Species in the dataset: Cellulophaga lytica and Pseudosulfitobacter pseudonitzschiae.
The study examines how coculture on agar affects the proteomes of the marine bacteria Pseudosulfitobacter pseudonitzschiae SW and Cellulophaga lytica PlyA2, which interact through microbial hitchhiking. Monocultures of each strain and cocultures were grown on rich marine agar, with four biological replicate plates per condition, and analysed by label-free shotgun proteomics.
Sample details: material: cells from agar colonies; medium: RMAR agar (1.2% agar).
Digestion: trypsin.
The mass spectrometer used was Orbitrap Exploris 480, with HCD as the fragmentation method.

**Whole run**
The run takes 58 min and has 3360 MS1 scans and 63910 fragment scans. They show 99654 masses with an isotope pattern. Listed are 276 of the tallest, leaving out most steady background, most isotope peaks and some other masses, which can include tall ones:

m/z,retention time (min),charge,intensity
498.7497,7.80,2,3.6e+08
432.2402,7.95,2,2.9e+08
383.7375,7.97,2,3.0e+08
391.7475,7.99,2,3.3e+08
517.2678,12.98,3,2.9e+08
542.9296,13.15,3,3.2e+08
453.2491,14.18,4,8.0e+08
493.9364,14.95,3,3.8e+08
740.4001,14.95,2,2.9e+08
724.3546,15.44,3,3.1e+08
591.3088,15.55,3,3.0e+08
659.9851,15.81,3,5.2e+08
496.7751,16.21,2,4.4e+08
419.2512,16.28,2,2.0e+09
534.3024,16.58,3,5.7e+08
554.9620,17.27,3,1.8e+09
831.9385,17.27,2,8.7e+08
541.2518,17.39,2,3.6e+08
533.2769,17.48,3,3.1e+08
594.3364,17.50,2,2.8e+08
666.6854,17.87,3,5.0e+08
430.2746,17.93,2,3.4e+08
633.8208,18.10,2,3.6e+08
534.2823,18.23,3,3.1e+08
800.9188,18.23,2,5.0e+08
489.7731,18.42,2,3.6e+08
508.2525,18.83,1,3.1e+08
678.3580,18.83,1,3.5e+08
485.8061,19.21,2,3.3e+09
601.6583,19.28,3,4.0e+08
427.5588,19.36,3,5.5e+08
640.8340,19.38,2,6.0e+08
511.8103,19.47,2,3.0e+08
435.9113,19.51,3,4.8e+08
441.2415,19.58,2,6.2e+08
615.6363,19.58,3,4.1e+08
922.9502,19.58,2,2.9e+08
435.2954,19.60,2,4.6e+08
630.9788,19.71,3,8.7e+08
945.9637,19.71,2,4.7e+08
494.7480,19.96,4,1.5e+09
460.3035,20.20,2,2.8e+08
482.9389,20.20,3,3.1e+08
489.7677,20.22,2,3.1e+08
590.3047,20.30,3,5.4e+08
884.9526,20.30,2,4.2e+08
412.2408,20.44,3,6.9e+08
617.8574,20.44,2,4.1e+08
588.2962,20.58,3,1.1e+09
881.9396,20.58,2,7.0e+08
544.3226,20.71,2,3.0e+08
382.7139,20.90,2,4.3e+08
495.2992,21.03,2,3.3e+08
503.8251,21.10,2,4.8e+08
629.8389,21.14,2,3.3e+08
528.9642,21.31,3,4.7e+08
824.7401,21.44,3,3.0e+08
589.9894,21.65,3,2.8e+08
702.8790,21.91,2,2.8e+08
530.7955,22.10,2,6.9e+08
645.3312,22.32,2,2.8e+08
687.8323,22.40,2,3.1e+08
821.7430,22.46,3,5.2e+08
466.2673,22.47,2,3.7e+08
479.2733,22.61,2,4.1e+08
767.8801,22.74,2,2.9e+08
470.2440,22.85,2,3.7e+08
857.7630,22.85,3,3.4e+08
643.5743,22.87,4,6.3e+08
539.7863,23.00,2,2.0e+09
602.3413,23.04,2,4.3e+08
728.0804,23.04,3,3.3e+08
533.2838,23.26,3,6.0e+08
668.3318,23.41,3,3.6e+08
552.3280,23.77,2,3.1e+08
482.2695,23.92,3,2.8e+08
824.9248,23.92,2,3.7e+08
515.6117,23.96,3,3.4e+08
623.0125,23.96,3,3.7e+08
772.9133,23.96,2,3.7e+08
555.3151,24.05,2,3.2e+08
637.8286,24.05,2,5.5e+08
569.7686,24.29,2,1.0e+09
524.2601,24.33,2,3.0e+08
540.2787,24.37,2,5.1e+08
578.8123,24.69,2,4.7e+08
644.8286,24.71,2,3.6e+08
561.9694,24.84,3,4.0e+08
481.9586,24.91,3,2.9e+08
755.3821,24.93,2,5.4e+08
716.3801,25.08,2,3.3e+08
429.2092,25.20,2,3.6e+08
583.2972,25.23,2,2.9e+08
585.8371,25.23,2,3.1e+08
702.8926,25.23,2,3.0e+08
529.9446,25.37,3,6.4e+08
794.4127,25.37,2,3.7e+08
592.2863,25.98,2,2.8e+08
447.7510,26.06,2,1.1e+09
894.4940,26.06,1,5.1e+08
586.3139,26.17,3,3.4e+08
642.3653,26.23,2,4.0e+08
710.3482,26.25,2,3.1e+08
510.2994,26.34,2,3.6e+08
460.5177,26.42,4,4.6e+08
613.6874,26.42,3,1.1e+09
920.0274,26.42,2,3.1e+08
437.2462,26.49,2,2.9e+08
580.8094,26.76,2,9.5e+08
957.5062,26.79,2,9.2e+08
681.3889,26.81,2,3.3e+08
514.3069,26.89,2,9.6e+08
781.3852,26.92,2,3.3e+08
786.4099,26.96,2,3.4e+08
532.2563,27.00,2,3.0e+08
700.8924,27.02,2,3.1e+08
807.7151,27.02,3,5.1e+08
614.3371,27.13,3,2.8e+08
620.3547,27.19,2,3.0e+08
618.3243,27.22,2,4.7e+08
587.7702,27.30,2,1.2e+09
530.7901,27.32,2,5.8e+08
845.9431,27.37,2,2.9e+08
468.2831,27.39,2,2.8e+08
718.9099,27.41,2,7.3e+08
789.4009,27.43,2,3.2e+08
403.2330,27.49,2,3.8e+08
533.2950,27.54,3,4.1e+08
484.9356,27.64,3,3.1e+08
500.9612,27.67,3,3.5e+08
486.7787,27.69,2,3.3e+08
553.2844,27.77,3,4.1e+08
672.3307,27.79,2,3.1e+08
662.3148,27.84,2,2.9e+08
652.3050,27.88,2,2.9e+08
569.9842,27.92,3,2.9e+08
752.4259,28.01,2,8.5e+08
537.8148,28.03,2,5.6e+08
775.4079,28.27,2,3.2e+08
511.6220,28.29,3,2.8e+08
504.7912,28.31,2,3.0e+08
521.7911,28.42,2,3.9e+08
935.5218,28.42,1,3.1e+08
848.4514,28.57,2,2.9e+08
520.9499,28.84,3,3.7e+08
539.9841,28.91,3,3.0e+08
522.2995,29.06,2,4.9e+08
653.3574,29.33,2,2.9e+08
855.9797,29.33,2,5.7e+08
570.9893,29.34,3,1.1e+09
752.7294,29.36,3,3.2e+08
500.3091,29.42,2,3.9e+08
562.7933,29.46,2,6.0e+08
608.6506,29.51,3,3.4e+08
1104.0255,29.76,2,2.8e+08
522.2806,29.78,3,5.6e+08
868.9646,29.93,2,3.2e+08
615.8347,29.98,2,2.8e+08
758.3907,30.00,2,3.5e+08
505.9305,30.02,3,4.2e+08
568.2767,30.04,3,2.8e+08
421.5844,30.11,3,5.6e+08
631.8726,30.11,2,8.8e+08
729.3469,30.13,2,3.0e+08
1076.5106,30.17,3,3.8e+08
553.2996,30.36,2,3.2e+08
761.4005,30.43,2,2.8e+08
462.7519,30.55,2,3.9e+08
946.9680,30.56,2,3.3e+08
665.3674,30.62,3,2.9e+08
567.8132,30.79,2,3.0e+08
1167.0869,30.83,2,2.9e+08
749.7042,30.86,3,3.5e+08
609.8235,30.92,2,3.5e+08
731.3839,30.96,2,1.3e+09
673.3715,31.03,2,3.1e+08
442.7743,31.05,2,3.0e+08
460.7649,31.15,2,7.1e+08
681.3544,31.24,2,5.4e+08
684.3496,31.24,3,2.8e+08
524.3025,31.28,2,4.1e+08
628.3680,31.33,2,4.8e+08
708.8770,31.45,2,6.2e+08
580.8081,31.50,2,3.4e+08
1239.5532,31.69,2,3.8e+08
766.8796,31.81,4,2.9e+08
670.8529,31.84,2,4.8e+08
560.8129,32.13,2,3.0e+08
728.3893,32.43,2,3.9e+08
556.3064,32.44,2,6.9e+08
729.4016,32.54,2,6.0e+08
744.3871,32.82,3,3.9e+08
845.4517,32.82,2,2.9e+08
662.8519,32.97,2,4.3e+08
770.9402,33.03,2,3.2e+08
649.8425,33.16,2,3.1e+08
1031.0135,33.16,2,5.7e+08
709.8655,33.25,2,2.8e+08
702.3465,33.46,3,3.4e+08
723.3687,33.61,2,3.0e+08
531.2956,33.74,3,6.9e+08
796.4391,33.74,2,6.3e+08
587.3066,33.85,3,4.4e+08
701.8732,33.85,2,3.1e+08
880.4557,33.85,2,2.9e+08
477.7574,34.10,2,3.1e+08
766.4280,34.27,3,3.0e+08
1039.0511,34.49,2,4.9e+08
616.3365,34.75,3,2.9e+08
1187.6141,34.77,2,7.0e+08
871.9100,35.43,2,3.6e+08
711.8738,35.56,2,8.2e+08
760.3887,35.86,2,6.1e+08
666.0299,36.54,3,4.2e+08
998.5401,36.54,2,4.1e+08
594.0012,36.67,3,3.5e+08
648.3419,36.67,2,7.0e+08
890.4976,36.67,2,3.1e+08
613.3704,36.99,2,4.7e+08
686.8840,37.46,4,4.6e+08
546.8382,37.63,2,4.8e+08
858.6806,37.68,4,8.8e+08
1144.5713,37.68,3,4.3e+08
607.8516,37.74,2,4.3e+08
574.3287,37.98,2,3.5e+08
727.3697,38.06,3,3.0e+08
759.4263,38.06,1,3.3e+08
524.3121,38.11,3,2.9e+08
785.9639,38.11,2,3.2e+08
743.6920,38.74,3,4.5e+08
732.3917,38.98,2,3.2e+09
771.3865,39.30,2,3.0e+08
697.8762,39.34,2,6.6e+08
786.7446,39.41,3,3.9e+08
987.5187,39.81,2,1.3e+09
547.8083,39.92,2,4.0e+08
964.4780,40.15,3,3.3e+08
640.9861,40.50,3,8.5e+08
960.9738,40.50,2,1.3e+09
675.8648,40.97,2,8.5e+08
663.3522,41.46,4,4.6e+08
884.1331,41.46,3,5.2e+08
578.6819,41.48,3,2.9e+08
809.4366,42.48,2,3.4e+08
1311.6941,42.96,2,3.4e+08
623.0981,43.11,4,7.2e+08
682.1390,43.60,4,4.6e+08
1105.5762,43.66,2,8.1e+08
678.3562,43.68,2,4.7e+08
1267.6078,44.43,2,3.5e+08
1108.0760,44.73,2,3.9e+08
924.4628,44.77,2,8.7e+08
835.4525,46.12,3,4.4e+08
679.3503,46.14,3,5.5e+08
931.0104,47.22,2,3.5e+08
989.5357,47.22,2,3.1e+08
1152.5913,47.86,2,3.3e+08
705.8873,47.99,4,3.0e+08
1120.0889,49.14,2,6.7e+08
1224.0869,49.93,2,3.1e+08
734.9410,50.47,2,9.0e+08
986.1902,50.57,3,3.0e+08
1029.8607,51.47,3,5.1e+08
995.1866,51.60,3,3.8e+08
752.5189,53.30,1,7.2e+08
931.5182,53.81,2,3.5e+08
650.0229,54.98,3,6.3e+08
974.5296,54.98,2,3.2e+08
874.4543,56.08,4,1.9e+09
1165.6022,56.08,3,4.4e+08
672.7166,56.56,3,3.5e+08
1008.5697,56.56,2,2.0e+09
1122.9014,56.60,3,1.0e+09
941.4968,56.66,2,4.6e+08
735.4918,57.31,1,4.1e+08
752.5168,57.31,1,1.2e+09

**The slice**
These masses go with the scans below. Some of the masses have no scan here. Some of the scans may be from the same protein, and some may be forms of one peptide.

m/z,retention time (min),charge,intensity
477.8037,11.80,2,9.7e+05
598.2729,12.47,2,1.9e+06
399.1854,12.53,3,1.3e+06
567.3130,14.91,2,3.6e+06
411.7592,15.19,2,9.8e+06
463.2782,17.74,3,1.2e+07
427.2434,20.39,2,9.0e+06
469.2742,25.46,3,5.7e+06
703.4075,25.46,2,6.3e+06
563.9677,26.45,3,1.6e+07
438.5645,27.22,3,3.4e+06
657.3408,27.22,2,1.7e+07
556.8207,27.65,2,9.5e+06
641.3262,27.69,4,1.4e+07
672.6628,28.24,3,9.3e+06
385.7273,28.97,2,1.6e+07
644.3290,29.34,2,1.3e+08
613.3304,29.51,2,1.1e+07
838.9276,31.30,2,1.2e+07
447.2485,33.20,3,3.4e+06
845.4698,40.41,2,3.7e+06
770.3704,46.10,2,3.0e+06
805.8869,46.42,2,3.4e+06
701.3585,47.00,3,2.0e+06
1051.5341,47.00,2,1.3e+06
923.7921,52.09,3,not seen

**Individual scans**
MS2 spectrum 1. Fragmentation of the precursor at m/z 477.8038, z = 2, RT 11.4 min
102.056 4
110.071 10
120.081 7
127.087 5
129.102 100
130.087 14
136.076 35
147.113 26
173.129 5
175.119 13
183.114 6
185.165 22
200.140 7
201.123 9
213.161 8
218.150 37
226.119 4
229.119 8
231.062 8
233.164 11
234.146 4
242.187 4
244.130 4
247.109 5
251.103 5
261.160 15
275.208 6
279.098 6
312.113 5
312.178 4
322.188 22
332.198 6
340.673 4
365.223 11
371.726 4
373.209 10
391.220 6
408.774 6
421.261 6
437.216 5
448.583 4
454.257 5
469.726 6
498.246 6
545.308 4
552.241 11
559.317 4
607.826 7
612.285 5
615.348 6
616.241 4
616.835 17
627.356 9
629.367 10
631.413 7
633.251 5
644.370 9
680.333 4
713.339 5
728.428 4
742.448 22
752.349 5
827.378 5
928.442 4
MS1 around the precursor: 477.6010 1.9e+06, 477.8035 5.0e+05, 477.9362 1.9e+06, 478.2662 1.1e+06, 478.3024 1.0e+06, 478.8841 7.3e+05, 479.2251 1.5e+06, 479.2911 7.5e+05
What it could be:
#1 LVIKQPEK, 0.80
From: Conserved protein, with weak BamHI domain (Celly_2096, F0REE2), if the peptide is right
Ion assignments: 102.056 [imm E], 129.102 [y1-18], 130.087 [y1-17], 147.113 [y1], 185.165 [a2], 213.161 [b2], 371.726 [y6(2+)], 373.209 [y3], 421.261 [y7(2+)], 629.367 [y5], 742.448 [y6]
Likely co-fragmented peptide: YDLNTNTNGEHR (3+, m/z 478.55): 175.119 [y1], 279.098 [b2], 312.178 [y2], 498.246 [y4], 612.285 [y5], 713.339 [y6], 827.378 [y7]

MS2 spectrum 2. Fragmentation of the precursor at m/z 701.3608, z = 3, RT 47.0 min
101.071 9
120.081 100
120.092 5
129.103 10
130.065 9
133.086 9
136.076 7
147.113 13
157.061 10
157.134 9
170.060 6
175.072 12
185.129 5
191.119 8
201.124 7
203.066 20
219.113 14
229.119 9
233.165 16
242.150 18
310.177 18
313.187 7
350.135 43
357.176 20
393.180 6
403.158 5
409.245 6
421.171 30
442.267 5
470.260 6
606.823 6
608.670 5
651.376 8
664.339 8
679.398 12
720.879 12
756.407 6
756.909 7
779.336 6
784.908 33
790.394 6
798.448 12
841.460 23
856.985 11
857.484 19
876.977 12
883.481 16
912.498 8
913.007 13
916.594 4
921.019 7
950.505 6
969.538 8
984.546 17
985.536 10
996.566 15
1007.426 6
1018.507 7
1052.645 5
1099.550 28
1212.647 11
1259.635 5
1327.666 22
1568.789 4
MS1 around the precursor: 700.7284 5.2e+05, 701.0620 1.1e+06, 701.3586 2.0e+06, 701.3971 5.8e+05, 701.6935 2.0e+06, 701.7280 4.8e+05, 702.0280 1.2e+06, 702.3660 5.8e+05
What it could be:
#1 SDFAIGAIDIDWFNKVYK, 0.99
From: Conserved protein, with weak BamHI domain (Celly_2096, F0REE2)
Ion assignments: 120.081 [imm F], 129.103 [y1-18], 136.076 [imm Y], 147.113 [y1], 157.134 [int AI-28], 175.072 [a2], 185.129 [int AI], 191.119 [int FA-28], 201.124 [int ID-28], 203.066 [b2], 219.113 [int FA], 229.119 [int ID], 242.150 [int AIG], 310.177 [y2], 313.187 [int AIGA], 350.135 [b3], 357.176 [int GAID], 393.180 [a4], 403.158 [b4-18], 409.245 [y3], 421.171 [b4], 606.823 [y9(2+)], 651.376 [y5], 664.339 [y10(2+)], 720.879 [y11(2+)], 756.407 [y12(2+)], 756.909 [y12(2+)+i], 784.908 [y13(2+)], 798.448 [y6], 841.460 [y14(2+)], 876.977 [y15(2+)], 950.505 [y16(2+)], 1099.550 [y8], 1212.647 [y9], 1327.666 [y10]

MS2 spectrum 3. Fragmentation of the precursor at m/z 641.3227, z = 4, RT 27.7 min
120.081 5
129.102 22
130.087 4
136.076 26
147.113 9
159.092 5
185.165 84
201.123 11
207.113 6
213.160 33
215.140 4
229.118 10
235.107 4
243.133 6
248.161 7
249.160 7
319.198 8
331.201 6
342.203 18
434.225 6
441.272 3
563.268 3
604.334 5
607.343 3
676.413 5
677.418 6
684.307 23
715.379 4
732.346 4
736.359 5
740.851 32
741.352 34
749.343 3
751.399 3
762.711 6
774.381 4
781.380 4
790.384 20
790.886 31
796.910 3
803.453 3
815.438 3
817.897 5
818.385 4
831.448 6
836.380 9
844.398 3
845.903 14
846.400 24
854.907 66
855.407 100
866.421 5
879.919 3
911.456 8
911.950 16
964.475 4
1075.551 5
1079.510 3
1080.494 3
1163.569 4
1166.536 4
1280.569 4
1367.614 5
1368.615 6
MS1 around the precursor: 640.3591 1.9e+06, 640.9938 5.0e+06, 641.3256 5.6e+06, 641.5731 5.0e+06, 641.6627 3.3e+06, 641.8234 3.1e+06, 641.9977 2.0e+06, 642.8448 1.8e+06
What it could be:
#1 YINRVNAPYGNYDKLEDYVQK, 0.90
From: Conserved protein, with weak BamHI domain (Celly_2096, F0REE2)
Ion assignments: 129.102 [y1-18], 130.087 [y1-17], 136.076 [imm Y], 147.113 [y1], 249.160 [a2], 434.225 [y10(3+)], 736.359 [y12(2+)], 762.711 [y19(3+)], 781.380 [y6], 803.453 [a7], 817.897 [y13(2+)], 831.448 [b7], 866.421 [y14(2+)], 911.456 [b8-17]

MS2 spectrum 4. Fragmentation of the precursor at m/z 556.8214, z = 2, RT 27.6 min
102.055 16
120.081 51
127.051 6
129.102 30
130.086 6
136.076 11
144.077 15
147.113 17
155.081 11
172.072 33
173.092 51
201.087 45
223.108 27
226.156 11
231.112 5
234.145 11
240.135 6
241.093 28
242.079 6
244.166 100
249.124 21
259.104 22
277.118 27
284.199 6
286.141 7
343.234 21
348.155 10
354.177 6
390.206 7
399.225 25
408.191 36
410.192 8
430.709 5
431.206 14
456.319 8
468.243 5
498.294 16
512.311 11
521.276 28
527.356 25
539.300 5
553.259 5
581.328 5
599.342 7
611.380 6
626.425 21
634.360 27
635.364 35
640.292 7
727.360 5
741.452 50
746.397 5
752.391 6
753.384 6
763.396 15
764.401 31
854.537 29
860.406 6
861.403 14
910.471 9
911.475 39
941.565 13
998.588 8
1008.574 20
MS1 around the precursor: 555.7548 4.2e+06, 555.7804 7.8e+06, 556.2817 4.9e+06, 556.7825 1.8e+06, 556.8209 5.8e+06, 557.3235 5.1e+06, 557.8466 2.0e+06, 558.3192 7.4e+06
What it could be:
#1 NGSLDVALVPK, 0.99
From: Conserved protein, with weak BamHI domain (Celly_2096, F0REE2)
Ion assignments: 129.102 [y1-18], 130.086 [y1-17], 144.077 [a2], 147.113 [y1], 172.072 [b2], 226.156 [y2-18], 231.112 [a3], 241.093 [b3-18], 242.079 [b3-17], 244.166 [y2], 259.104 [b3], 284.199 [int VAL], 286.141 [int DVA], 343.234 [y3], 354.177 [b4-18], 399.225 [int LDVA], 456.319 [y4], 527.356 [y5], 626.425 [y6], 640.292 [b7-17], 741.452 [y7], 752.391 [b8-18], 753.384 [b8-17], 854.537 [y8], 941.565 [y9], 998.588 [y10]

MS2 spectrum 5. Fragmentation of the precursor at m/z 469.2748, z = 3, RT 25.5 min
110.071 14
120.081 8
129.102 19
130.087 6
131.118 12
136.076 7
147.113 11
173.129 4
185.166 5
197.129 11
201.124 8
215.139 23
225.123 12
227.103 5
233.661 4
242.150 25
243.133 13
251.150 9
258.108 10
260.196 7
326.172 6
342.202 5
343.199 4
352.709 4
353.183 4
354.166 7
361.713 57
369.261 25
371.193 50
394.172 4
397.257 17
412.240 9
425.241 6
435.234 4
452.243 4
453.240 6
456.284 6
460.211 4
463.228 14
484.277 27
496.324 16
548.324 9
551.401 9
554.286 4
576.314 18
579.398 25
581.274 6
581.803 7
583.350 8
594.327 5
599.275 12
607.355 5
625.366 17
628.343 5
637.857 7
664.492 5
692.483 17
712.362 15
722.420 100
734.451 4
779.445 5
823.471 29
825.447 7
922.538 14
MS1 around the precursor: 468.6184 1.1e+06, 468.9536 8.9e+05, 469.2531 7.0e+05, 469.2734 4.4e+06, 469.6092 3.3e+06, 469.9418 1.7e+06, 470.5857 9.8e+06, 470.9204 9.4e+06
What it could be:
#1 IQEIVTPEVHLK, 0.99
From: Conserved protein, with weak BamHI domain (Celly_2096, F0REE2)
Ion assignments: 110.071 [imm H], 129.102 [y1-18], 130.087 [y1-17], 147.113 [y1], 173.129 [int VT-28], 201.124 [int VT], 215.139 [int EI-28], 225.123 [b2-17], 227.103 [int PE], 242.150 [b2], 243.133 [int EI], 251.150 [int HL], 258.108 [int QE], 260.196 [y2], 326.172 [int PEV], 342.202 [int EIV], 343.199 [a3], 352.709 [y6-18(2+)], 353.183 [b3-18], 354.166 [b3-17], 361.713 [y6(2+)], 371.193 [b3], 397.257 [y3], 412.240 [y7(2+)], 456.284 [a4], 463.228 [int PEVH], 484.277 [b4], 496.324 [y4], 576.314 [int PEVHL], 583.350 [b5], 607.355 [y5-18], 625.366 [y5], 637.857 [y11-18(2+)], 722.420 [y6], 823.471 [y7], 922.538 [y8]

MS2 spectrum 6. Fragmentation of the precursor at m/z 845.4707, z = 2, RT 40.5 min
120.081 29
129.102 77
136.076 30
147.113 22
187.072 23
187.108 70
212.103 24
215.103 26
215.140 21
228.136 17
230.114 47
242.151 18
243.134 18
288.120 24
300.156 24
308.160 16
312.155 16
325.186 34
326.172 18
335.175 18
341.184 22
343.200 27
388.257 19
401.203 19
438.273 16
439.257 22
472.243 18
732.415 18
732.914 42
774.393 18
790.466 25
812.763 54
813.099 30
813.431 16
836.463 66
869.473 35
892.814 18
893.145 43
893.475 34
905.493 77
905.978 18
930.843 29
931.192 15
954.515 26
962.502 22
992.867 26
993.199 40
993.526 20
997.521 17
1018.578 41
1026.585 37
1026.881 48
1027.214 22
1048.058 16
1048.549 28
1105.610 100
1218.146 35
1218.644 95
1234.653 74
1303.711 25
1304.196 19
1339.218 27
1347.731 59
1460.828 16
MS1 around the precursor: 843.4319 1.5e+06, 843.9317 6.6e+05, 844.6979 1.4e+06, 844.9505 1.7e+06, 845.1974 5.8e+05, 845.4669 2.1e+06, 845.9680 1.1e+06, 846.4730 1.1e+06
What it could be:
#1 QTILESIDTTSLGALK, 0.99
From: Conserved protein, with weak BamHI domain (Celly_2096, F0REE2)
Ion assignments: 129.102 [y1-18], 147.113 [y1], 212.103 [b2-18], 230.114 [b2], 242.151 [int LGA], 325.186 [b3-18], 326.172 [b3-17], 343.200 [b3], 388.257 [y4], 438.273 [b4-18], 439.257 [b4-17], 790.466 [y8], 836.463 [prec-18(2+)], 905.493 [y9], 1018.578 [y10], 1105.610 [y11], 1234.653 [y12], 1347.731 [y13], 1460.828 [y14]

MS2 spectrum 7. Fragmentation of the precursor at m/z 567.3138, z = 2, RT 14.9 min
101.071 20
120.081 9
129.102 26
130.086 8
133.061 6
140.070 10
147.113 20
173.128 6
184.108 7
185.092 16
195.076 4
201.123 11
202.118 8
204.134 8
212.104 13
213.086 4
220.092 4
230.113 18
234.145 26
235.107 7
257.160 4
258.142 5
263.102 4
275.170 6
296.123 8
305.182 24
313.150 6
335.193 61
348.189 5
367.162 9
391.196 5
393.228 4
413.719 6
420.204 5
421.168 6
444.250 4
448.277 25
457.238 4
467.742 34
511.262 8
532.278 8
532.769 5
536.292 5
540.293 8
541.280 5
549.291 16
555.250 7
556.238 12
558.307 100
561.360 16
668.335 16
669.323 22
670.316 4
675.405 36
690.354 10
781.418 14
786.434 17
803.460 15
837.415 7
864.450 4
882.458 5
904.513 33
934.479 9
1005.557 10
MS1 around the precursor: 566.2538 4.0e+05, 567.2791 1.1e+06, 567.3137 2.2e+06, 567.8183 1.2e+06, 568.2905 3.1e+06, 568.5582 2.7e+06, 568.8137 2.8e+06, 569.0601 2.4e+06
What it could be:
#1 QTTQNLITSK, 0.99
From: Conserved protein, with weak BamHI domain (Celly_2096, F0REE2)
Ion assignments: 101.071 [a1], 129.102 [y1-18], 130.086 [y1-17], 147.113 [y1], 202.118 [a2], 212.104 [b2-18], 213.086 [b2-17], 230.113 [b2], 234.145 [y2], 313.150 [b3-18], 335.193 [y3], 393.228 [y7-18(2+)], 444.250 [y8-17(2+)], 448.277 [y4], 457.238 [int TQNL], 555.250 [b5-18], 556.238 [b5-17], 558.307 [prec-18(2+)], 561.360 [y5], 668.335 [b6-18], 669.323 [b6-17], 675.405 [y6], 781.418 [b7-18], 786.434 [y7-17], 803.460 [y7], 904.513 [y8], 1005.557 [y9]

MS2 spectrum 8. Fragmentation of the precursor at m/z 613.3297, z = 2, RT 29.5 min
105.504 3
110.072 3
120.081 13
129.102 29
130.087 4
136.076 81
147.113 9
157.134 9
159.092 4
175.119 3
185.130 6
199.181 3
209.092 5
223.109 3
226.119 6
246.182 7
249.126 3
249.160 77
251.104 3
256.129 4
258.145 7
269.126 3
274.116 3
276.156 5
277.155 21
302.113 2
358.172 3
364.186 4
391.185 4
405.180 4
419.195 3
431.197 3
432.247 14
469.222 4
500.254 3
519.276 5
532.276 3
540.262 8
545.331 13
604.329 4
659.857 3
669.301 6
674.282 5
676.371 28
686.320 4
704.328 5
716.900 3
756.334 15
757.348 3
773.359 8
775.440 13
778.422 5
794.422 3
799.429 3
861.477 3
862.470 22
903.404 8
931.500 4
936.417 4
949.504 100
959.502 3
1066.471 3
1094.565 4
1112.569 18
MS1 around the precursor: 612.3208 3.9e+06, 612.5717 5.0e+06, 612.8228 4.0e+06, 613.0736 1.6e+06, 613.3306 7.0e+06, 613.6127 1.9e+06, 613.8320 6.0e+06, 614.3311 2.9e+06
What it could be:
#1 LYSSVMLGEVK, 0.99
From: Conserved protein, with weak BamHI domain (Celly_2096, F0REE2)
Ion assignments: 129.102 [y1-18], 130.087 [y1-17], 136.076 [imm Y], 147.113 [y1], 223.109 [int YS-28], 246.182 [y2], 249.160 [a2], 251.104 [int YS], 277.155 [b2], 364.186 [b3], 405.180 [int SSVM], 431.197 [int MLGE], 432.247 [y4], 532.276 [b5-18], 545.331 [y5], 604.329 [prec-18(2+)], 676.371 [y6], 775.440 [y7], 862.470 [y8], 931.500 [y9-18], 949.504 [y9], 1094.565 [y10-18], 1112.569 [y10]

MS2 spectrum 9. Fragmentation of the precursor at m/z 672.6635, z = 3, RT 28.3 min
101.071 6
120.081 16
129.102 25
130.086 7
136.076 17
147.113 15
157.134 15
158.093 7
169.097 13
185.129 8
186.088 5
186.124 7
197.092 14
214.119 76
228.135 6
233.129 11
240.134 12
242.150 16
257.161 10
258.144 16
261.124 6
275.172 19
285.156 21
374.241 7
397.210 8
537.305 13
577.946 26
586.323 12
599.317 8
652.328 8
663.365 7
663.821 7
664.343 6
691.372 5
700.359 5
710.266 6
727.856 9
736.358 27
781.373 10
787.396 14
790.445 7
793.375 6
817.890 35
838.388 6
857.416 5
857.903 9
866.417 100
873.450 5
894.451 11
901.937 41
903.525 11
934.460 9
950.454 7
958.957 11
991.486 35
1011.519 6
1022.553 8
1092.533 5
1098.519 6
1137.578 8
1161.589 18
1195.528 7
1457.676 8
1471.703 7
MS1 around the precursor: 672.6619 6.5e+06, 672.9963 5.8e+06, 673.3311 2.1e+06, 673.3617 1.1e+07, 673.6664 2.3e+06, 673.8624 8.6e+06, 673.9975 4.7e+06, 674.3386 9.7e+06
Compared with scan 3, this peptide measures about 546.29 Da lighter. The peaks in common include that scan's y1, y6, y12(2+), y13(2+) and y14(2+). Shifted by that mass: that scan's b7 to 285.156 (b3 here).
What it could be:
#1 VNAPYGNYDKLEDYVQK, 0.99
From: Conserved protein, with weak BamHI domain (Celly_2096, F0REE2)
Ion assignments: 101.071 [imm Q], 129.102 [y1-18], 130.086 [y1-17], 136.076 [imm Y], 147.113 [y1], 158.093 [int NA-28], 169.097 [int AP], 186.088 [int NA], 186.124 [a2], 197.092 [b2-17], 214.119 [b2], 228.135 [int VQ], 233.129 [int PY-28], 257.161 [a3], 258.144 [y2-17], 261.124 [int PY], 275.172 [y2], 285.156 [b3], 374.241 [y3], 537.305 [y4], 577.946 [y14(3+)], 652.328 [y5], 736.358 [y12(2+)], 781.373 [y6], 817.890 [y13(2+)], 857.416 [y14-18(2+)], 857.903 [y14-17(2+)], 866.417 [y14(2+)], 894.451 [y7], 901.937 [y15(2+)], 958.957 [y16(2+)], 1022.553 [y8], 1137.578 [y9], 1471.703 [y12]

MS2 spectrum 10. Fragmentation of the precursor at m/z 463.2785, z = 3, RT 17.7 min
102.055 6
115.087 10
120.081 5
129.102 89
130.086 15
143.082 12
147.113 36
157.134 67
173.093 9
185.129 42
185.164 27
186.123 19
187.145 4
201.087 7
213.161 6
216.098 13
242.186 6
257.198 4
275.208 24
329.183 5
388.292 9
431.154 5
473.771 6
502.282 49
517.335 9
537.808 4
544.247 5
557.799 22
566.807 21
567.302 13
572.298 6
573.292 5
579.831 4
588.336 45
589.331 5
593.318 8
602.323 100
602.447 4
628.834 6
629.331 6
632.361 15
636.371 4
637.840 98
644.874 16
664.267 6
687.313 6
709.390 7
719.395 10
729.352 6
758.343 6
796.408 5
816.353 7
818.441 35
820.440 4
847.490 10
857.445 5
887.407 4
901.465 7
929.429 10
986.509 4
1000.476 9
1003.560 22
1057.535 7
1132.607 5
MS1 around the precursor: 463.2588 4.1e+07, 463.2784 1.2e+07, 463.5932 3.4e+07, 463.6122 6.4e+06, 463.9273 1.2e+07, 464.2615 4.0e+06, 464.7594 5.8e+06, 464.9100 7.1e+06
What it could be:
#1 VITNIKDITDKK, 0.99
From: Conserved protein, with weak BamHI domain (Celly_2096, F0REE2)
Ion assignments: 129.102 [y1-18], 130.086 [y1-17], 147.113 [y1], 185.164 [a2], 213.161 [b2], 257.198 [y2-18], 275.208 [y2], 537.808 [y9(2+)], 588.336 [y10(2+)], 644.874 [y11(2+)], 719.395 [y6], 847.490 [y7]
Likely co-fragmented peptide: LAAEGKWDELKK (3+, m/z 463.26): 185.129 [b2], 388.292 [y3], 517.335 [y4], 632.361 [y5], 818.441 [y6], 1000.476 [b9], 1003.560 [y8], 1132.607 [y9]

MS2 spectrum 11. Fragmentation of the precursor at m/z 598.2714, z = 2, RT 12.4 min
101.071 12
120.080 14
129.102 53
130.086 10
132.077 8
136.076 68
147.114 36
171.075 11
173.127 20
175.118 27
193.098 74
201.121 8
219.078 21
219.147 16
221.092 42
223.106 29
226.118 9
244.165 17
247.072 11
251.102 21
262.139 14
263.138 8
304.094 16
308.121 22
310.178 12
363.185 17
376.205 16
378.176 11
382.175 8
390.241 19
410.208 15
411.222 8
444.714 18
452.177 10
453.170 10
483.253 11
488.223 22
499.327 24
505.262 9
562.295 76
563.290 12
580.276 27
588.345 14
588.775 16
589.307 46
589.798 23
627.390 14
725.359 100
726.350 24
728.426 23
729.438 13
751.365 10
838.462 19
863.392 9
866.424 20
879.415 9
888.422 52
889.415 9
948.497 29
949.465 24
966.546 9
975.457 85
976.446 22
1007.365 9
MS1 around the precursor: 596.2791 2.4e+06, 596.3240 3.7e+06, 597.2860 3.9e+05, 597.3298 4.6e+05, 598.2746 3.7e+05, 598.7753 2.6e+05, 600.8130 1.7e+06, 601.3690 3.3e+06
What it could be:
#1 GYSYYGDSKR, 0.99
From: Conserved protein, with weak BamHI domain (Celly_2096, F0REE2)
Ion assignments: 136.076 [imm Y], 175.118 [y1], 193.098 [a2], 221.092 [b2], 223.106 [int YS-28], 251.102 [int YS], 308.121 [b3], 363.185 [y6(2+)], 390.241 [y3], 444.714 [y7(2+)], 453.170 [b4-18], 488.223 [y8(2+)], 562.295 [y5], 725.359 [y6], 888.422 [y7], 975.457 [y8]

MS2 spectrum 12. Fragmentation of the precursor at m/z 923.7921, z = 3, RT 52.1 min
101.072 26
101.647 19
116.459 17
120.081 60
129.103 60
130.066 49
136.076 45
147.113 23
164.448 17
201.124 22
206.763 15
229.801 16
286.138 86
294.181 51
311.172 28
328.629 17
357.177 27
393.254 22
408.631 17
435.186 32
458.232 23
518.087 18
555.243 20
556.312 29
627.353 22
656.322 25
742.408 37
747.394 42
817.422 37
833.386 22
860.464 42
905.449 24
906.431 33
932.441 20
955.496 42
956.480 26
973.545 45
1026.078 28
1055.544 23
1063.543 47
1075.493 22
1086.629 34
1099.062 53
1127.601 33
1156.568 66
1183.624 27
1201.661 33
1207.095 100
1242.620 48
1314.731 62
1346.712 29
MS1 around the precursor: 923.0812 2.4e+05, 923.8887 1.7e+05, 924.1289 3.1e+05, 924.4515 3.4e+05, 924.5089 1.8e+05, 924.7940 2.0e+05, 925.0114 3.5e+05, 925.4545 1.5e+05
What it could be:
#1 GDLATDASEYISSLYKVEGVDYVFK, 0.99
From: Conserved protein, with weak BamHI domain (Celly_2096, F0REE2)
Ion assignments: 120.081 [imm F], 129.103 [y1-18], 136.076 [imm Y], 147.113 [y1], 201.124 [int IS], 286.138 [b3], 294.181 [y2], 357.177 [b4], 393.254 [y3], 435.186 [int GVDY], 458.232 [b5], 555.243 [b6-18], 556.312 [y4], 817.422 [y14(2+)], 955.496 [y16(2+)], 956.480 [y8], 1055.544 [y9], 1063.543 [y18(2+)], 1099.062 [y19(2+)], 1156.568 [y20(2+)], 1183.624 [y10], 1207.095 [y21(2+)], 1242.620 [y22(2+)], 1346.712 [y11]

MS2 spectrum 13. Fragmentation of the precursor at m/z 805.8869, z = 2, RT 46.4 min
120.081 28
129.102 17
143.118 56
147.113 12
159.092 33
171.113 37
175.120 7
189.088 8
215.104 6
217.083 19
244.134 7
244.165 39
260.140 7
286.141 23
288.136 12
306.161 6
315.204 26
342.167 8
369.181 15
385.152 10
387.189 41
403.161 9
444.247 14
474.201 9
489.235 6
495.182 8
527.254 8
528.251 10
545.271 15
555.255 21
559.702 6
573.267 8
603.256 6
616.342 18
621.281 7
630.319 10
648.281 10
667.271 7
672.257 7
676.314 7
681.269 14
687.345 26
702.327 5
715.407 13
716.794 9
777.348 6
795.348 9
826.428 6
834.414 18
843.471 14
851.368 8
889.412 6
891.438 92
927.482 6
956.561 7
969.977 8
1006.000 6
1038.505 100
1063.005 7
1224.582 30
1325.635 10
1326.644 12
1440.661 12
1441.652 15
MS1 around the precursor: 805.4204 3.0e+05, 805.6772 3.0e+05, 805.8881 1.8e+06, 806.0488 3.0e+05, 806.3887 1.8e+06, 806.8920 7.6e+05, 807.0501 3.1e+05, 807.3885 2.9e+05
What it could be:
#1 AVDTWFGFGWEAPK, 0.99
From: Conserved protein, with weak BamHI domain (Celly_2096, F0REE2)
Ion assignments: 120.081 [imm F], 129.102 [y1-18], 143.118 [a2], 147.113 [y1], 159.092 [imm W], 171.113 [b2], 189.088 [int DT-28], 215.104 [int VD], 217.083 [int DT], 244.165 [y2], 260.140 [int TW-28], 286.141 [b3], 288.136 [int TW], 315.204 [y3], 369.181 [b4-18], 385.152 [int DTW-18], 387.189 [b4], 403.161 [int DTW], 444.247 [y4], 545.271 [a5], 555.255 [b5-18], 573.267 [b5], 630.319 [y5], 687.345 [y6], 702.327 [b6-18], 777.348 [b7], 834.414 [y7], 891.438 [y8], 1038.505 [y9], 1224.582 [y10], 1325.635 [y11], 1326.644 [y11+i], 1440.661 [y12], 1441.652 [y12+i]

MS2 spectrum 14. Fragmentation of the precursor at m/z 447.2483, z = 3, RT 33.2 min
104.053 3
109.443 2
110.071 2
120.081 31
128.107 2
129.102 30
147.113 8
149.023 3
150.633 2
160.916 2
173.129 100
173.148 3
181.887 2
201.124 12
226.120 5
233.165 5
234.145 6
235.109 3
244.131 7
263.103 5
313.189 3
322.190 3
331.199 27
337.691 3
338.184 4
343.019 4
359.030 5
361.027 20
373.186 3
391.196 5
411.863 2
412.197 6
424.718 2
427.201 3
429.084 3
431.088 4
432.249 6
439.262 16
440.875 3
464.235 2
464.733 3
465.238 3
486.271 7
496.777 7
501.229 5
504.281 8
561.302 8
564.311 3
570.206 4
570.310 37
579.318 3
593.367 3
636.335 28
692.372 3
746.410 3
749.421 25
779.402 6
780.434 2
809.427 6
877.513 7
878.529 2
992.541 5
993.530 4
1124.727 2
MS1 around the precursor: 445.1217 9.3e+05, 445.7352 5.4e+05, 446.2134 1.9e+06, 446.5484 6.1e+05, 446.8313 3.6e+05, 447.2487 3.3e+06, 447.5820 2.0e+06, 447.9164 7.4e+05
What it could be:
#1 SLFDKLGFTPSK, 0.99
From: Conserved protein, with weak BamHI domain (Celly_2096, F0REE2)
Ion assignments: 120.081 [imm F], 129.102 [y1-18], 147.113 [y1], 173.129 [a2], 201.124 [b2], 234.145 [y2], 235.109 [int FD-28], 244.131 [int DK], 263.103 [int FD], 313.189 [y3-18], 331.199 [y3], 391.196 [int FDK], 432.249 [y4], 439.262 [y8(2+)], 496.777 [y9(2+)], 504.281 [int LFDK], 561.302 [y5-18], 570.310 [y10(2+)], 579.318 [y5], 636.335 [y6], 749.421 [y7], 877.513 [y8], 992.541 [y9]

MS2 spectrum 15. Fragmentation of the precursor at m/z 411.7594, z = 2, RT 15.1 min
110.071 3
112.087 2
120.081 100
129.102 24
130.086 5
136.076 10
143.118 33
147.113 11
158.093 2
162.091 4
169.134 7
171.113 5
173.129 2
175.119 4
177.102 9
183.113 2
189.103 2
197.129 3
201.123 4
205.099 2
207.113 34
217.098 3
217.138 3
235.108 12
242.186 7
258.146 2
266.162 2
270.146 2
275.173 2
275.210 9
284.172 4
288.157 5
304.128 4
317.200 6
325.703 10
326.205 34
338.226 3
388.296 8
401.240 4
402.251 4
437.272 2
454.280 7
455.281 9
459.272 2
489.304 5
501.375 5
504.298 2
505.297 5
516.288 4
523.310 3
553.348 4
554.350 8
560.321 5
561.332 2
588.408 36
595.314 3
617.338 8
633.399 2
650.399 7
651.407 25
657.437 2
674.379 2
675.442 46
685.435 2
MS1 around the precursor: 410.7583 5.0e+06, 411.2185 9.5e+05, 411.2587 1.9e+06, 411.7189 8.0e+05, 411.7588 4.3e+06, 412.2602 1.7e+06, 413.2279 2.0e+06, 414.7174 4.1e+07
What it could be:
#1 FSSILKK, 0.50
#2 FSSLLKK, 0.50
From: Conserved protein, with weak BamHI domain (Celly_2096, F0REE2)
Ion assignments, taking the likeliest candidate: 120.081 [imm F], 129.102 [y1-18], 130.086 [y1-17], 147.113 [y1], 173.129 [int SI-28], 183.113 [int SI-18], 201.123 [int SI], 207.113 [a2], 217.098 [b2-18], 235.108 [b2], 242.186 [int LK], 270.146 [int SSI-18], 275.210 [y2], 288.157 [int SSI], 304.128 [b3-18], 338.226 [y6(2+)], 388.296 [y3], 401.240 [int SSIL], 501.375 [y4], 588.408 [y5], 657.437 [y6-18], 675.442 [y6]

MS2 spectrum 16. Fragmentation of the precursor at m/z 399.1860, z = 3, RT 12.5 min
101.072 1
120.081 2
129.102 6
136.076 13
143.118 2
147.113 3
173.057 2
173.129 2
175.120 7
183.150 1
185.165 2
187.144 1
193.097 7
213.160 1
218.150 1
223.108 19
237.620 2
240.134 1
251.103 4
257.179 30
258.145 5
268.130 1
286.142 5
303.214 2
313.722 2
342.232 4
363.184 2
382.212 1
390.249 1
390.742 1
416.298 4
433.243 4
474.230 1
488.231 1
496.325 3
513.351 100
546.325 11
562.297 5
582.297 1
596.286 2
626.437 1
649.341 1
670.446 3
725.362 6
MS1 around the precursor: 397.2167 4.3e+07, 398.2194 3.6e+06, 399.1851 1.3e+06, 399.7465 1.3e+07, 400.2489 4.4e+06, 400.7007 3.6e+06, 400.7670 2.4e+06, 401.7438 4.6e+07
Same neutral mass as scan 11, in a different charge state and at about the same time. Shared peaks include scan 11's y1, y3, y5, y6, y6(2+) and y8(2+).
What it could be:
#1 GYSYYGDSKR, 0.99
From: Conserved protein, with weak BamHI domain (Celly_2096, F0REE2)
Ion assignments: 136.076 [imm Y], 175.120 [y1], 193.097 [a2], 303.214 [y2], 363.184 [y6(2+)], 390.249 [y3], 488.231 [y8(2+)], 562.297 [y5], 725.362 [y6]
Likely co-fragmented peptide: DGIPLKR (2+, m/z 399.75): 173.057 [b2], 286.142 [b3], 416.298 [y3], 513.351 [y4], 626.437 [y5]

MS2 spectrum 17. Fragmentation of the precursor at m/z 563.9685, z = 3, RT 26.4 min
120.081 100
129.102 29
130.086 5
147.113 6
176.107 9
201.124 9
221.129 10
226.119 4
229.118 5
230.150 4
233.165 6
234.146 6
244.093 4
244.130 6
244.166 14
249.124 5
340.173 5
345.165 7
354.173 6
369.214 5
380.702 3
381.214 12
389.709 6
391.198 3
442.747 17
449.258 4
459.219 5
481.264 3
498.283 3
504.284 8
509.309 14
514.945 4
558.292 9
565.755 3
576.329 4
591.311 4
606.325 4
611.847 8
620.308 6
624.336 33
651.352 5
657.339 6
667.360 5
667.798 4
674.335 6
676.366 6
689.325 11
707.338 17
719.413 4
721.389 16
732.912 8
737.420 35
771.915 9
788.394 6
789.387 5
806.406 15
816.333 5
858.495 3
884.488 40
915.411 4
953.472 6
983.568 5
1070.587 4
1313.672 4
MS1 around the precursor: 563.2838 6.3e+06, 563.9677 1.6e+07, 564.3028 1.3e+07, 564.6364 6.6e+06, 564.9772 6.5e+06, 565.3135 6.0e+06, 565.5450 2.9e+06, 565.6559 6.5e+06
What it could be:
#1 FTKNESVFLDKFSK, 0.99
From: Conserved protein, with weak BamHI domain (Celly_2096, F0REE2)
Ion assignments: 120.081 [imm F], 129.102 [y1-18], 130.086 [y1-17], 147.113 [y1], 201.124 [int LD-28], 221.129 [a2], 229.118 [int LD], 230.150 [int TK], 234.146 [y2], 244.093 [int NE], 244.130 [int DK], 249.124 [b2], 345.165 [b6-18(2+)], 354.173 [b6(2+)], 369.214 [y6(2+)], 381.214 [y3], 391.198 [int DKF], 442.747 [y7(2+)], 459.219 [int KNES], 481.264 [y12(3+)], 504.284 [int FLDK], 509.309 [y4], 514.945 [y13(3+)], 558.292 [prec-17(3+)], 591.311 [y10-18(2+)], 606.325 [y5-18], 620.308 [b5], 624.336 [y5], 657.339 [y11(2+)], 689.325 [b6-18], 707.338 [b6], 719.413 [y6-18], 721.389 [y12(2+)], 737.420 [y6], 771.915 [y13(2+)], 788.394 [b7-18], 789.387 [b7-17], 806.406 [b7], 884.488 [y7], 953.472 [b8], 983.568 [y8], 1070.587 [y9], 1313.672 [y11]

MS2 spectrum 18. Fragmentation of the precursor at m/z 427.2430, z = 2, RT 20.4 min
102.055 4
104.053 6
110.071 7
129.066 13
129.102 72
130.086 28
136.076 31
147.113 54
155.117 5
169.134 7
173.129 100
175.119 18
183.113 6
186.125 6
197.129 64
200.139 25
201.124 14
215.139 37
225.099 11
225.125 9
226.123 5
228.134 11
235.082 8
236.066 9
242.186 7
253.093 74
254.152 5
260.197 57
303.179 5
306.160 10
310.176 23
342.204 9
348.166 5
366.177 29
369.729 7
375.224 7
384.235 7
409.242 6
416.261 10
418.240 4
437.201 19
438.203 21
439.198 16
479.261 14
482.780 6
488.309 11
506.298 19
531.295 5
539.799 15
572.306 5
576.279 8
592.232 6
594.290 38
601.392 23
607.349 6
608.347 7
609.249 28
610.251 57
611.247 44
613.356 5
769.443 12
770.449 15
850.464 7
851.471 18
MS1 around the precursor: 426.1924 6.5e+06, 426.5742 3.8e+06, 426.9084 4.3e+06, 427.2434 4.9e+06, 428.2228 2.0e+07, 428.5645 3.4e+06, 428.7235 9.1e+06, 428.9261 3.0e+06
What it could be:
#1 DHILDLK, 0.99
From: Conserved protein, with weak BamHI domain (Celly_2096, F0REE2)
Ion assignments: 110.071 [imm H], 129.102 [y1-18], 130.086 [y1-17], 147.113 [y1], 225.099 [a2], 235.082 [b2-18], 242.186 [y2-18], 253.093 [b2], 260.197 [y2], 342.204 [int ILD], 348.166 [b3-18], 366.177 [b3], 369.729 [y6(2+)], 375.224 [y3], 418.240 [prec-18(2+)], 479.261 [b4], 488.309 [y4], 576.279 [b5-18], 594.290 [b5], 601.392 [y5]
Likely co-fragmented peptide: SLNLDKTPVYK (3+, m/z 426.57): 201.124 [b2], 310.176 [y2], 409.242 [y3], 506.298 [y4], 607.349 [y5], 850.464 [y7]

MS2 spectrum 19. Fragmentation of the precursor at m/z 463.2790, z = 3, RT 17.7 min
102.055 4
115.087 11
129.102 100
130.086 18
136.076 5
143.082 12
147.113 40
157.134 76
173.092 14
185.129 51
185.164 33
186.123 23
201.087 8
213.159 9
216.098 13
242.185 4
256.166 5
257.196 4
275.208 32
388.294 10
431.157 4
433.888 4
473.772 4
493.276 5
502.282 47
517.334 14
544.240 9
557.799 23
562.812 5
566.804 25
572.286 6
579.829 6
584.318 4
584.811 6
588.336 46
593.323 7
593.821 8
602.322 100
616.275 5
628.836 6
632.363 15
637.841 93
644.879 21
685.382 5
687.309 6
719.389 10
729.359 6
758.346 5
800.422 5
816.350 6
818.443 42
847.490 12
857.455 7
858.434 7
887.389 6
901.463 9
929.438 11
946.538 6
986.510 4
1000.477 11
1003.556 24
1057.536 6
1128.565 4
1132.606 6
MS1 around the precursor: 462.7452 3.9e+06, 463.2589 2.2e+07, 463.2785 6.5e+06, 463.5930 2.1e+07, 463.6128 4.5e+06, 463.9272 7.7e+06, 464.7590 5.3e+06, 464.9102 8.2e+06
Same precursor as scan 10 and at about the same time. Shared peaks include that scan's b2, y1, y2, y6, y7, y10(2+) and y11(2+).
What it could be:
#1 VITNIKDITDKK, 0.99
From: Conserved protein, with weak BamHI domain (Celly_2096, F0REE2)
Ion assignments: 129.102 [y1-18], 130.086 [y1-17], 147.113 [y1], 185.164 [a2], 213.159 [b2], 257.196 [y2-18], 275.208 [y2], 588.336 [y10(2+)], 644.879 [y11(2+)], 719.389 [y6], 847.490 [y7]
Likely co-fragmented peptide: LAAEGKWDELKK (3+, m/z 463.26): 185.129 [b2], 256.166 [b3], 388.294 [y3], 517.334 [y4], 632.363 [y5], 818.443 [y6], 946.538 [y7], 1000.477 [b9], 1003.556 [y8], 1132.606 [y9]

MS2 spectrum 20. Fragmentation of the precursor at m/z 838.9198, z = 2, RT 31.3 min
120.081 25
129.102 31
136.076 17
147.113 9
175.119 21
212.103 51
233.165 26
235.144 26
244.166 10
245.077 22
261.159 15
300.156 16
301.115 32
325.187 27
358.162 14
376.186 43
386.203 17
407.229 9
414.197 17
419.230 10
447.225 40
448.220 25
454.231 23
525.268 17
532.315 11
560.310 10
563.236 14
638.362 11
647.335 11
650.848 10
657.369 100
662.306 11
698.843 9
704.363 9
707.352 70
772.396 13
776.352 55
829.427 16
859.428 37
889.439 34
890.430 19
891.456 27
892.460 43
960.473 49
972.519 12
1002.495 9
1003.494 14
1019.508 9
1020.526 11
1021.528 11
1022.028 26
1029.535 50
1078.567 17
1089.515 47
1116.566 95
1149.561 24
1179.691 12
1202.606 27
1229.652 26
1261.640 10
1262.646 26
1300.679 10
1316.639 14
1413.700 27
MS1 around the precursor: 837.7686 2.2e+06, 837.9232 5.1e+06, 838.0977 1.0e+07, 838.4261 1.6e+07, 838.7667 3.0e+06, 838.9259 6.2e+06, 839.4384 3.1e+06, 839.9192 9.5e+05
What it could be:
#1 YVPNLEAINVDASDR picked at isotope +1, 0.99
From: Conserved protein, with weak BamHI domain (Celly_2096, F0REE2)
Ion assignments: 136.076 [imm Y], 175.119 [y1], 235.144 [a2], 325.187 [int PNL], 448.220 [y4], 454.231 [int PNLE], 525.268 [int PNLEA], 563.236 [y5], 662.306 [y6], 698.843 [y13-17(2+)], 707.352 [y13(2+)], 776.352 [y7], 889.439 [y8], 960.473 [y9], 1089.515 [y10], 1202.606 [y11], 1316.639 [y12], 1413.700 [y13]

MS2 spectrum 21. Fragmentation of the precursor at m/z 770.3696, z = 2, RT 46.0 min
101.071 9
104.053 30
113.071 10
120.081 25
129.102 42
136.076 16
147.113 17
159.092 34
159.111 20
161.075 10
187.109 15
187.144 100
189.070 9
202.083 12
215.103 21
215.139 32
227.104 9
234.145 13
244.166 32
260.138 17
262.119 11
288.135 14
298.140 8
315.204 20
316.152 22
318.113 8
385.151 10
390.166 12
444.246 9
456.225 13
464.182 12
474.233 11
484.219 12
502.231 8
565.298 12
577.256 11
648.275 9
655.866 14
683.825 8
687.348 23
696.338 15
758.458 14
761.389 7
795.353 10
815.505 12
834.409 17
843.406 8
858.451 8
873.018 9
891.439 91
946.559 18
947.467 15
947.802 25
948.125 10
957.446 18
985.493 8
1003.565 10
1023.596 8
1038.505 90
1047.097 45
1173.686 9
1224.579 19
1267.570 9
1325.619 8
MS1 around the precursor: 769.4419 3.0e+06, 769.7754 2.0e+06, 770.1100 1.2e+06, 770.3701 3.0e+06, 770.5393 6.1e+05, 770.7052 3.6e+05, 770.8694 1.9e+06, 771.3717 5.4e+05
Compared with scan 13, this peptide measures about 71.03 Da lighter. Recurring here: scan 13's y2, y3, y4, y6, y7, y8, y9 and y10. Shifted by that mass: scan 13's b3 to 215.103 (b2 here), b4 to 316.152 (b3 here), b5 to 502.231 (b4 here).
What it could be:
#1 VDTWFGFGWEAPK, 0.99
From: Conserved protein, with weak BamHI domain (Celly_2096, F0REE2)
Ion assignments: 120.081 [imm F], 129.102 [y1-18], 147.113 [y1], 159.092 [imm W], 187.109 [a2], 215.103 [b2], 244.166 [y2], 262.119 [int GFG], 298.140 [b3-18], 315.204 [y3], 316.152 [b3], 444.246 [y4], 474.233 [a4], 484.219 [b4-18], 502.231 [b4], 687.348 [y6], 834.409 [y7], 891.439 [y8], 1038.505 [y9], 1224.579 [y10]

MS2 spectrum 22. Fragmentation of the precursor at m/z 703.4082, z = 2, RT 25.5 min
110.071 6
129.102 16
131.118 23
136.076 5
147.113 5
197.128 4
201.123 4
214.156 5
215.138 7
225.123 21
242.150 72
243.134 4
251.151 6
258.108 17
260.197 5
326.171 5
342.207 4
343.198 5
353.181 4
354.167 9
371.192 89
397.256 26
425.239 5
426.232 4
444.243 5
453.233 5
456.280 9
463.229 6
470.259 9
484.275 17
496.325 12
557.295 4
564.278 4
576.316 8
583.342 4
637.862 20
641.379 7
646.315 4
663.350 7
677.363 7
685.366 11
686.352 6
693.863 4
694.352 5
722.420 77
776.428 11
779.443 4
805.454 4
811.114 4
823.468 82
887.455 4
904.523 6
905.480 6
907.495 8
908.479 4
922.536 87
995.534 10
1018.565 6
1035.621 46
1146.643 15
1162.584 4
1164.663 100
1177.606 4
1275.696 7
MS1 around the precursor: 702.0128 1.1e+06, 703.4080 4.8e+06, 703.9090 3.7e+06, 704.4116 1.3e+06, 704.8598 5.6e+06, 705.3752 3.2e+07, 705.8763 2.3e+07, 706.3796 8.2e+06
Same neutral mass as scan 5, at another charge and at about the same time. Recurring here: that scan's b5, y1, y2, y3, y4, y6, y7 and y8.
What it could be:
#1 IQEIVTPEVHLK, 0.99
From: Conserved protein, with weak BamHI domain (Celly_2096, F0REE2)
Ion assignments: 110.071 [imm H], 129.102 [y1-18], 147.113 [y1], 201.123 [int VT], 214.156 [a2], 215.138 [int EI-28], 225.123 [b2-17], 242.150 [b2], 243.134 [int EI], 251.151 [int HL], 258.108 [int QE], 260.197 [y2], 326.171 [int PEV], 343.198 [a3], 353.181 [b3-18], 354.167 [b3-17], 371.192 [b3], 397.256 [y3], 456.280 [a4], 463.229 [int PEVH], 470.259 [int QEIV], 484.275 [b4], 496.325 [y4], 576.316 [int PEVHL], 583.342 [b5], 637.862 [y11-18(2+)], 722.420 [y6], 805.454 [y7-18], 823.468 [y7], 904.523 [y8-18], 922.536 [y8], 1035.621 [y9], 1146.643 [y10-18], 1164.663 [y10], 1275.696 [y11-17]

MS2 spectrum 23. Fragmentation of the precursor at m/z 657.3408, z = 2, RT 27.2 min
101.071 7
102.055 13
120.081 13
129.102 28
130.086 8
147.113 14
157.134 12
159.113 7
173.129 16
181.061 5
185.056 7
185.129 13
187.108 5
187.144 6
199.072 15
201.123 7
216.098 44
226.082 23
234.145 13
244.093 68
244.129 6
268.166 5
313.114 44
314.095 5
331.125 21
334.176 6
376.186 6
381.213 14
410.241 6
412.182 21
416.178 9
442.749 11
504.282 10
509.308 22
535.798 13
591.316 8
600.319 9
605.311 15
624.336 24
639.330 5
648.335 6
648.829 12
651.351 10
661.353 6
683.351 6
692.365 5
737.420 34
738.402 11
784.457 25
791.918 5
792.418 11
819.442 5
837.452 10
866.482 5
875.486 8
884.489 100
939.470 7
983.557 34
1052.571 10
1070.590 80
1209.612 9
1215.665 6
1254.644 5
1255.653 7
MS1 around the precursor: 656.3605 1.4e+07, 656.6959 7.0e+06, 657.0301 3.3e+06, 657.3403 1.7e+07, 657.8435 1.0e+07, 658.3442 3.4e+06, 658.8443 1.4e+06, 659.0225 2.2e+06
Against scan 17, the neutral mass is about 376.22 Da lighter. Shared peaks include scan 17's y3, y4, y5, y6, y7, y7(2+), y8 and y9. Shifted by that mass: that scan's b5 to 244.093 (b2 here), b6 to 331.125 (b3 here).
What it could be:
#1 NESVFLDKFSK, 0.99
From: Conserved protein, with weak BamHI domain (Celly_2096, F0REE2)
Ion assignments: 102.055 [imm E], 120.081 [imm F], 129.102 [y1-18], 130.086 [y1-17], 147.113 [y1], 159.113 [int SV-28], 187.108 [int SV], 216.098 [a2], 226.082 [b2-18], 234.145 [y2], 244.093 [b2], 244.129 [int DK], 313.114 [b3-18], 314.095 [b3-17], 331.125 [b3], 334.176 [int SVF], 376.186 [int FLD], 381.213 [y3], 412.182 [b4-18], 442.749 [y7(2+)], 504.282 [int FLDK], 509.308 [y4], 535.798 [y9(2+)], 591.316 [y10-18(2+)], 600.319 [y10(2+)], 624.336 [y5], 648.335 [prec-18(2+)], 648.829 [prec-17(2+)], 737.420 [y6], 866.482 [y7-18], 884.489 [y7], 983.557 [y8], 1052.571 [y9-18], 1070.590 [y9]

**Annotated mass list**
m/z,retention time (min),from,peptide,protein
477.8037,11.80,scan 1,LVIKQPEK (uncertain),"Conserved protein, with weak BamHI domain (F0REE2), if the peptide is right"
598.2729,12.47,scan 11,GYSYYGDSKR,"Conserved protein, with weak BamHI domain (F0REE2)"
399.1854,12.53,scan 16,GYSYYGDSKR,"Conserved protein, with weak BamHI domain (F0REE2)"
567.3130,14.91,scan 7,QTTQNLITSK,"Conserved protein, with weak BamHI domain (F0REE2)"
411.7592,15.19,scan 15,FSSILKK (I or L uncertain),"Conserved protein, with weak BamHI domain (F0REE2)"
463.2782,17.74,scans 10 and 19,VITNIKDITDKK,"Conserved protein, with weak BamHI domain (F0REE2)"
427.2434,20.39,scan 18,DHILDLK,"Conserved protein, with weak BamHI domain (F0REE2)"
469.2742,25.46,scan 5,IQEIVTPEVHLK,"Conserved protein, with weak BamHI domain (F0REE2)"
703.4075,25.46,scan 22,IQEIVTPEVHLK,"Conserved protein, with weak BamHI domain (F0REE2)"
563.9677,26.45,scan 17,FTKNESVFLDKFSK,"Conserved protein, with weak BamHI domain (F0REE2)"
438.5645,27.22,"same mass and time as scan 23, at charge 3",NESVFLDKFSK,"Conserved protein, with weak BamHI domain (F0REE2)"
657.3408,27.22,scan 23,NESVFLDKFSK,"Conserved protein, with weak BamHI domain (F0REE2)"
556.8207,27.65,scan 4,NGSLDVALVPK,"Conserved protein, with weak BamHI domain (F0REE2)"
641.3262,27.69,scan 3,YINRVNAPYGNYDKLEDYVQK,"Conserved protein, with weak BamHI domain (F0REE2)"
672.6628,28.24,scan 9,VNAPYGNYDKLEDYVQK,"Conserved protein, with weak BamHI domain (F0REE2)"
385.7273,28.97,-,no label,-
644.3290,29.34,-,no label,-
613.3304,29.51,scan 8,LYSSVMLGEVK,"Conserved protein, with weak BamHI domain (F0REE2)"
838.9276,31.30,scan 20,YVPNLEAINVDASDR picked at isotope +1,"Conserved protein, with weak BamHI domain (F0REE2)"
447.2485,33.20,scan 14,SLFDKLGFTPSK,"Conserved protein, with weak BamHI domain (F0REE2)"
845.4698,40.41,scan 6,QTILESIDTTSLGALK,"Conserved protein, with weak BamHI domain (F0REE2)"
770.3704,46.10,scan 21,VDTWFGFGWEAPK,"Conserved protein, with weak BamHI domain (F0REE2)"
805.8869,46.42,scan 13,AVDTWFGFGWEAPK,"Conserved protein, with weak BamHI domain (F0REE2)"
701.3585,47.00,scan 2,SDFAIGAIDIDWFNKVYK,"Conserved protein, with weak BamHI domain (F0REE2)"
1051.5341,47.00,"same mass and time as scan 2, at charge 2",SDFAIGAIDIDWFNKVYK,"Conserved protein, with weak BamHI domain (F0REE2)"
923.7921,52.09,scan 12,GDLATDASEYISSLYKVEGVDYVFK,"Conserved protein, with weak BamHI domain (F0REE2)"

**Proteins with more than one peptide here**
- Scans 2, 3, 4, 5, 6, 7, 8, 9, 10, 11, 12, 13, 14, 15, 16, 17, 18, 19, 20, 21, 22 and 23: 19 peptides of Conserved protein, with weak BamHI domain (Celly_2096, F0REE2). These scans cover residues 222-237, 257-270, 283-289, 547-556, 594-607, 641-652, 707-718, 746-781, 888-899, 951-961, 979-1003, 1016-1025, 1028-1034, 1115-1132 and 1160-1170 of its 1662 residues. Scan 1 may belong here too.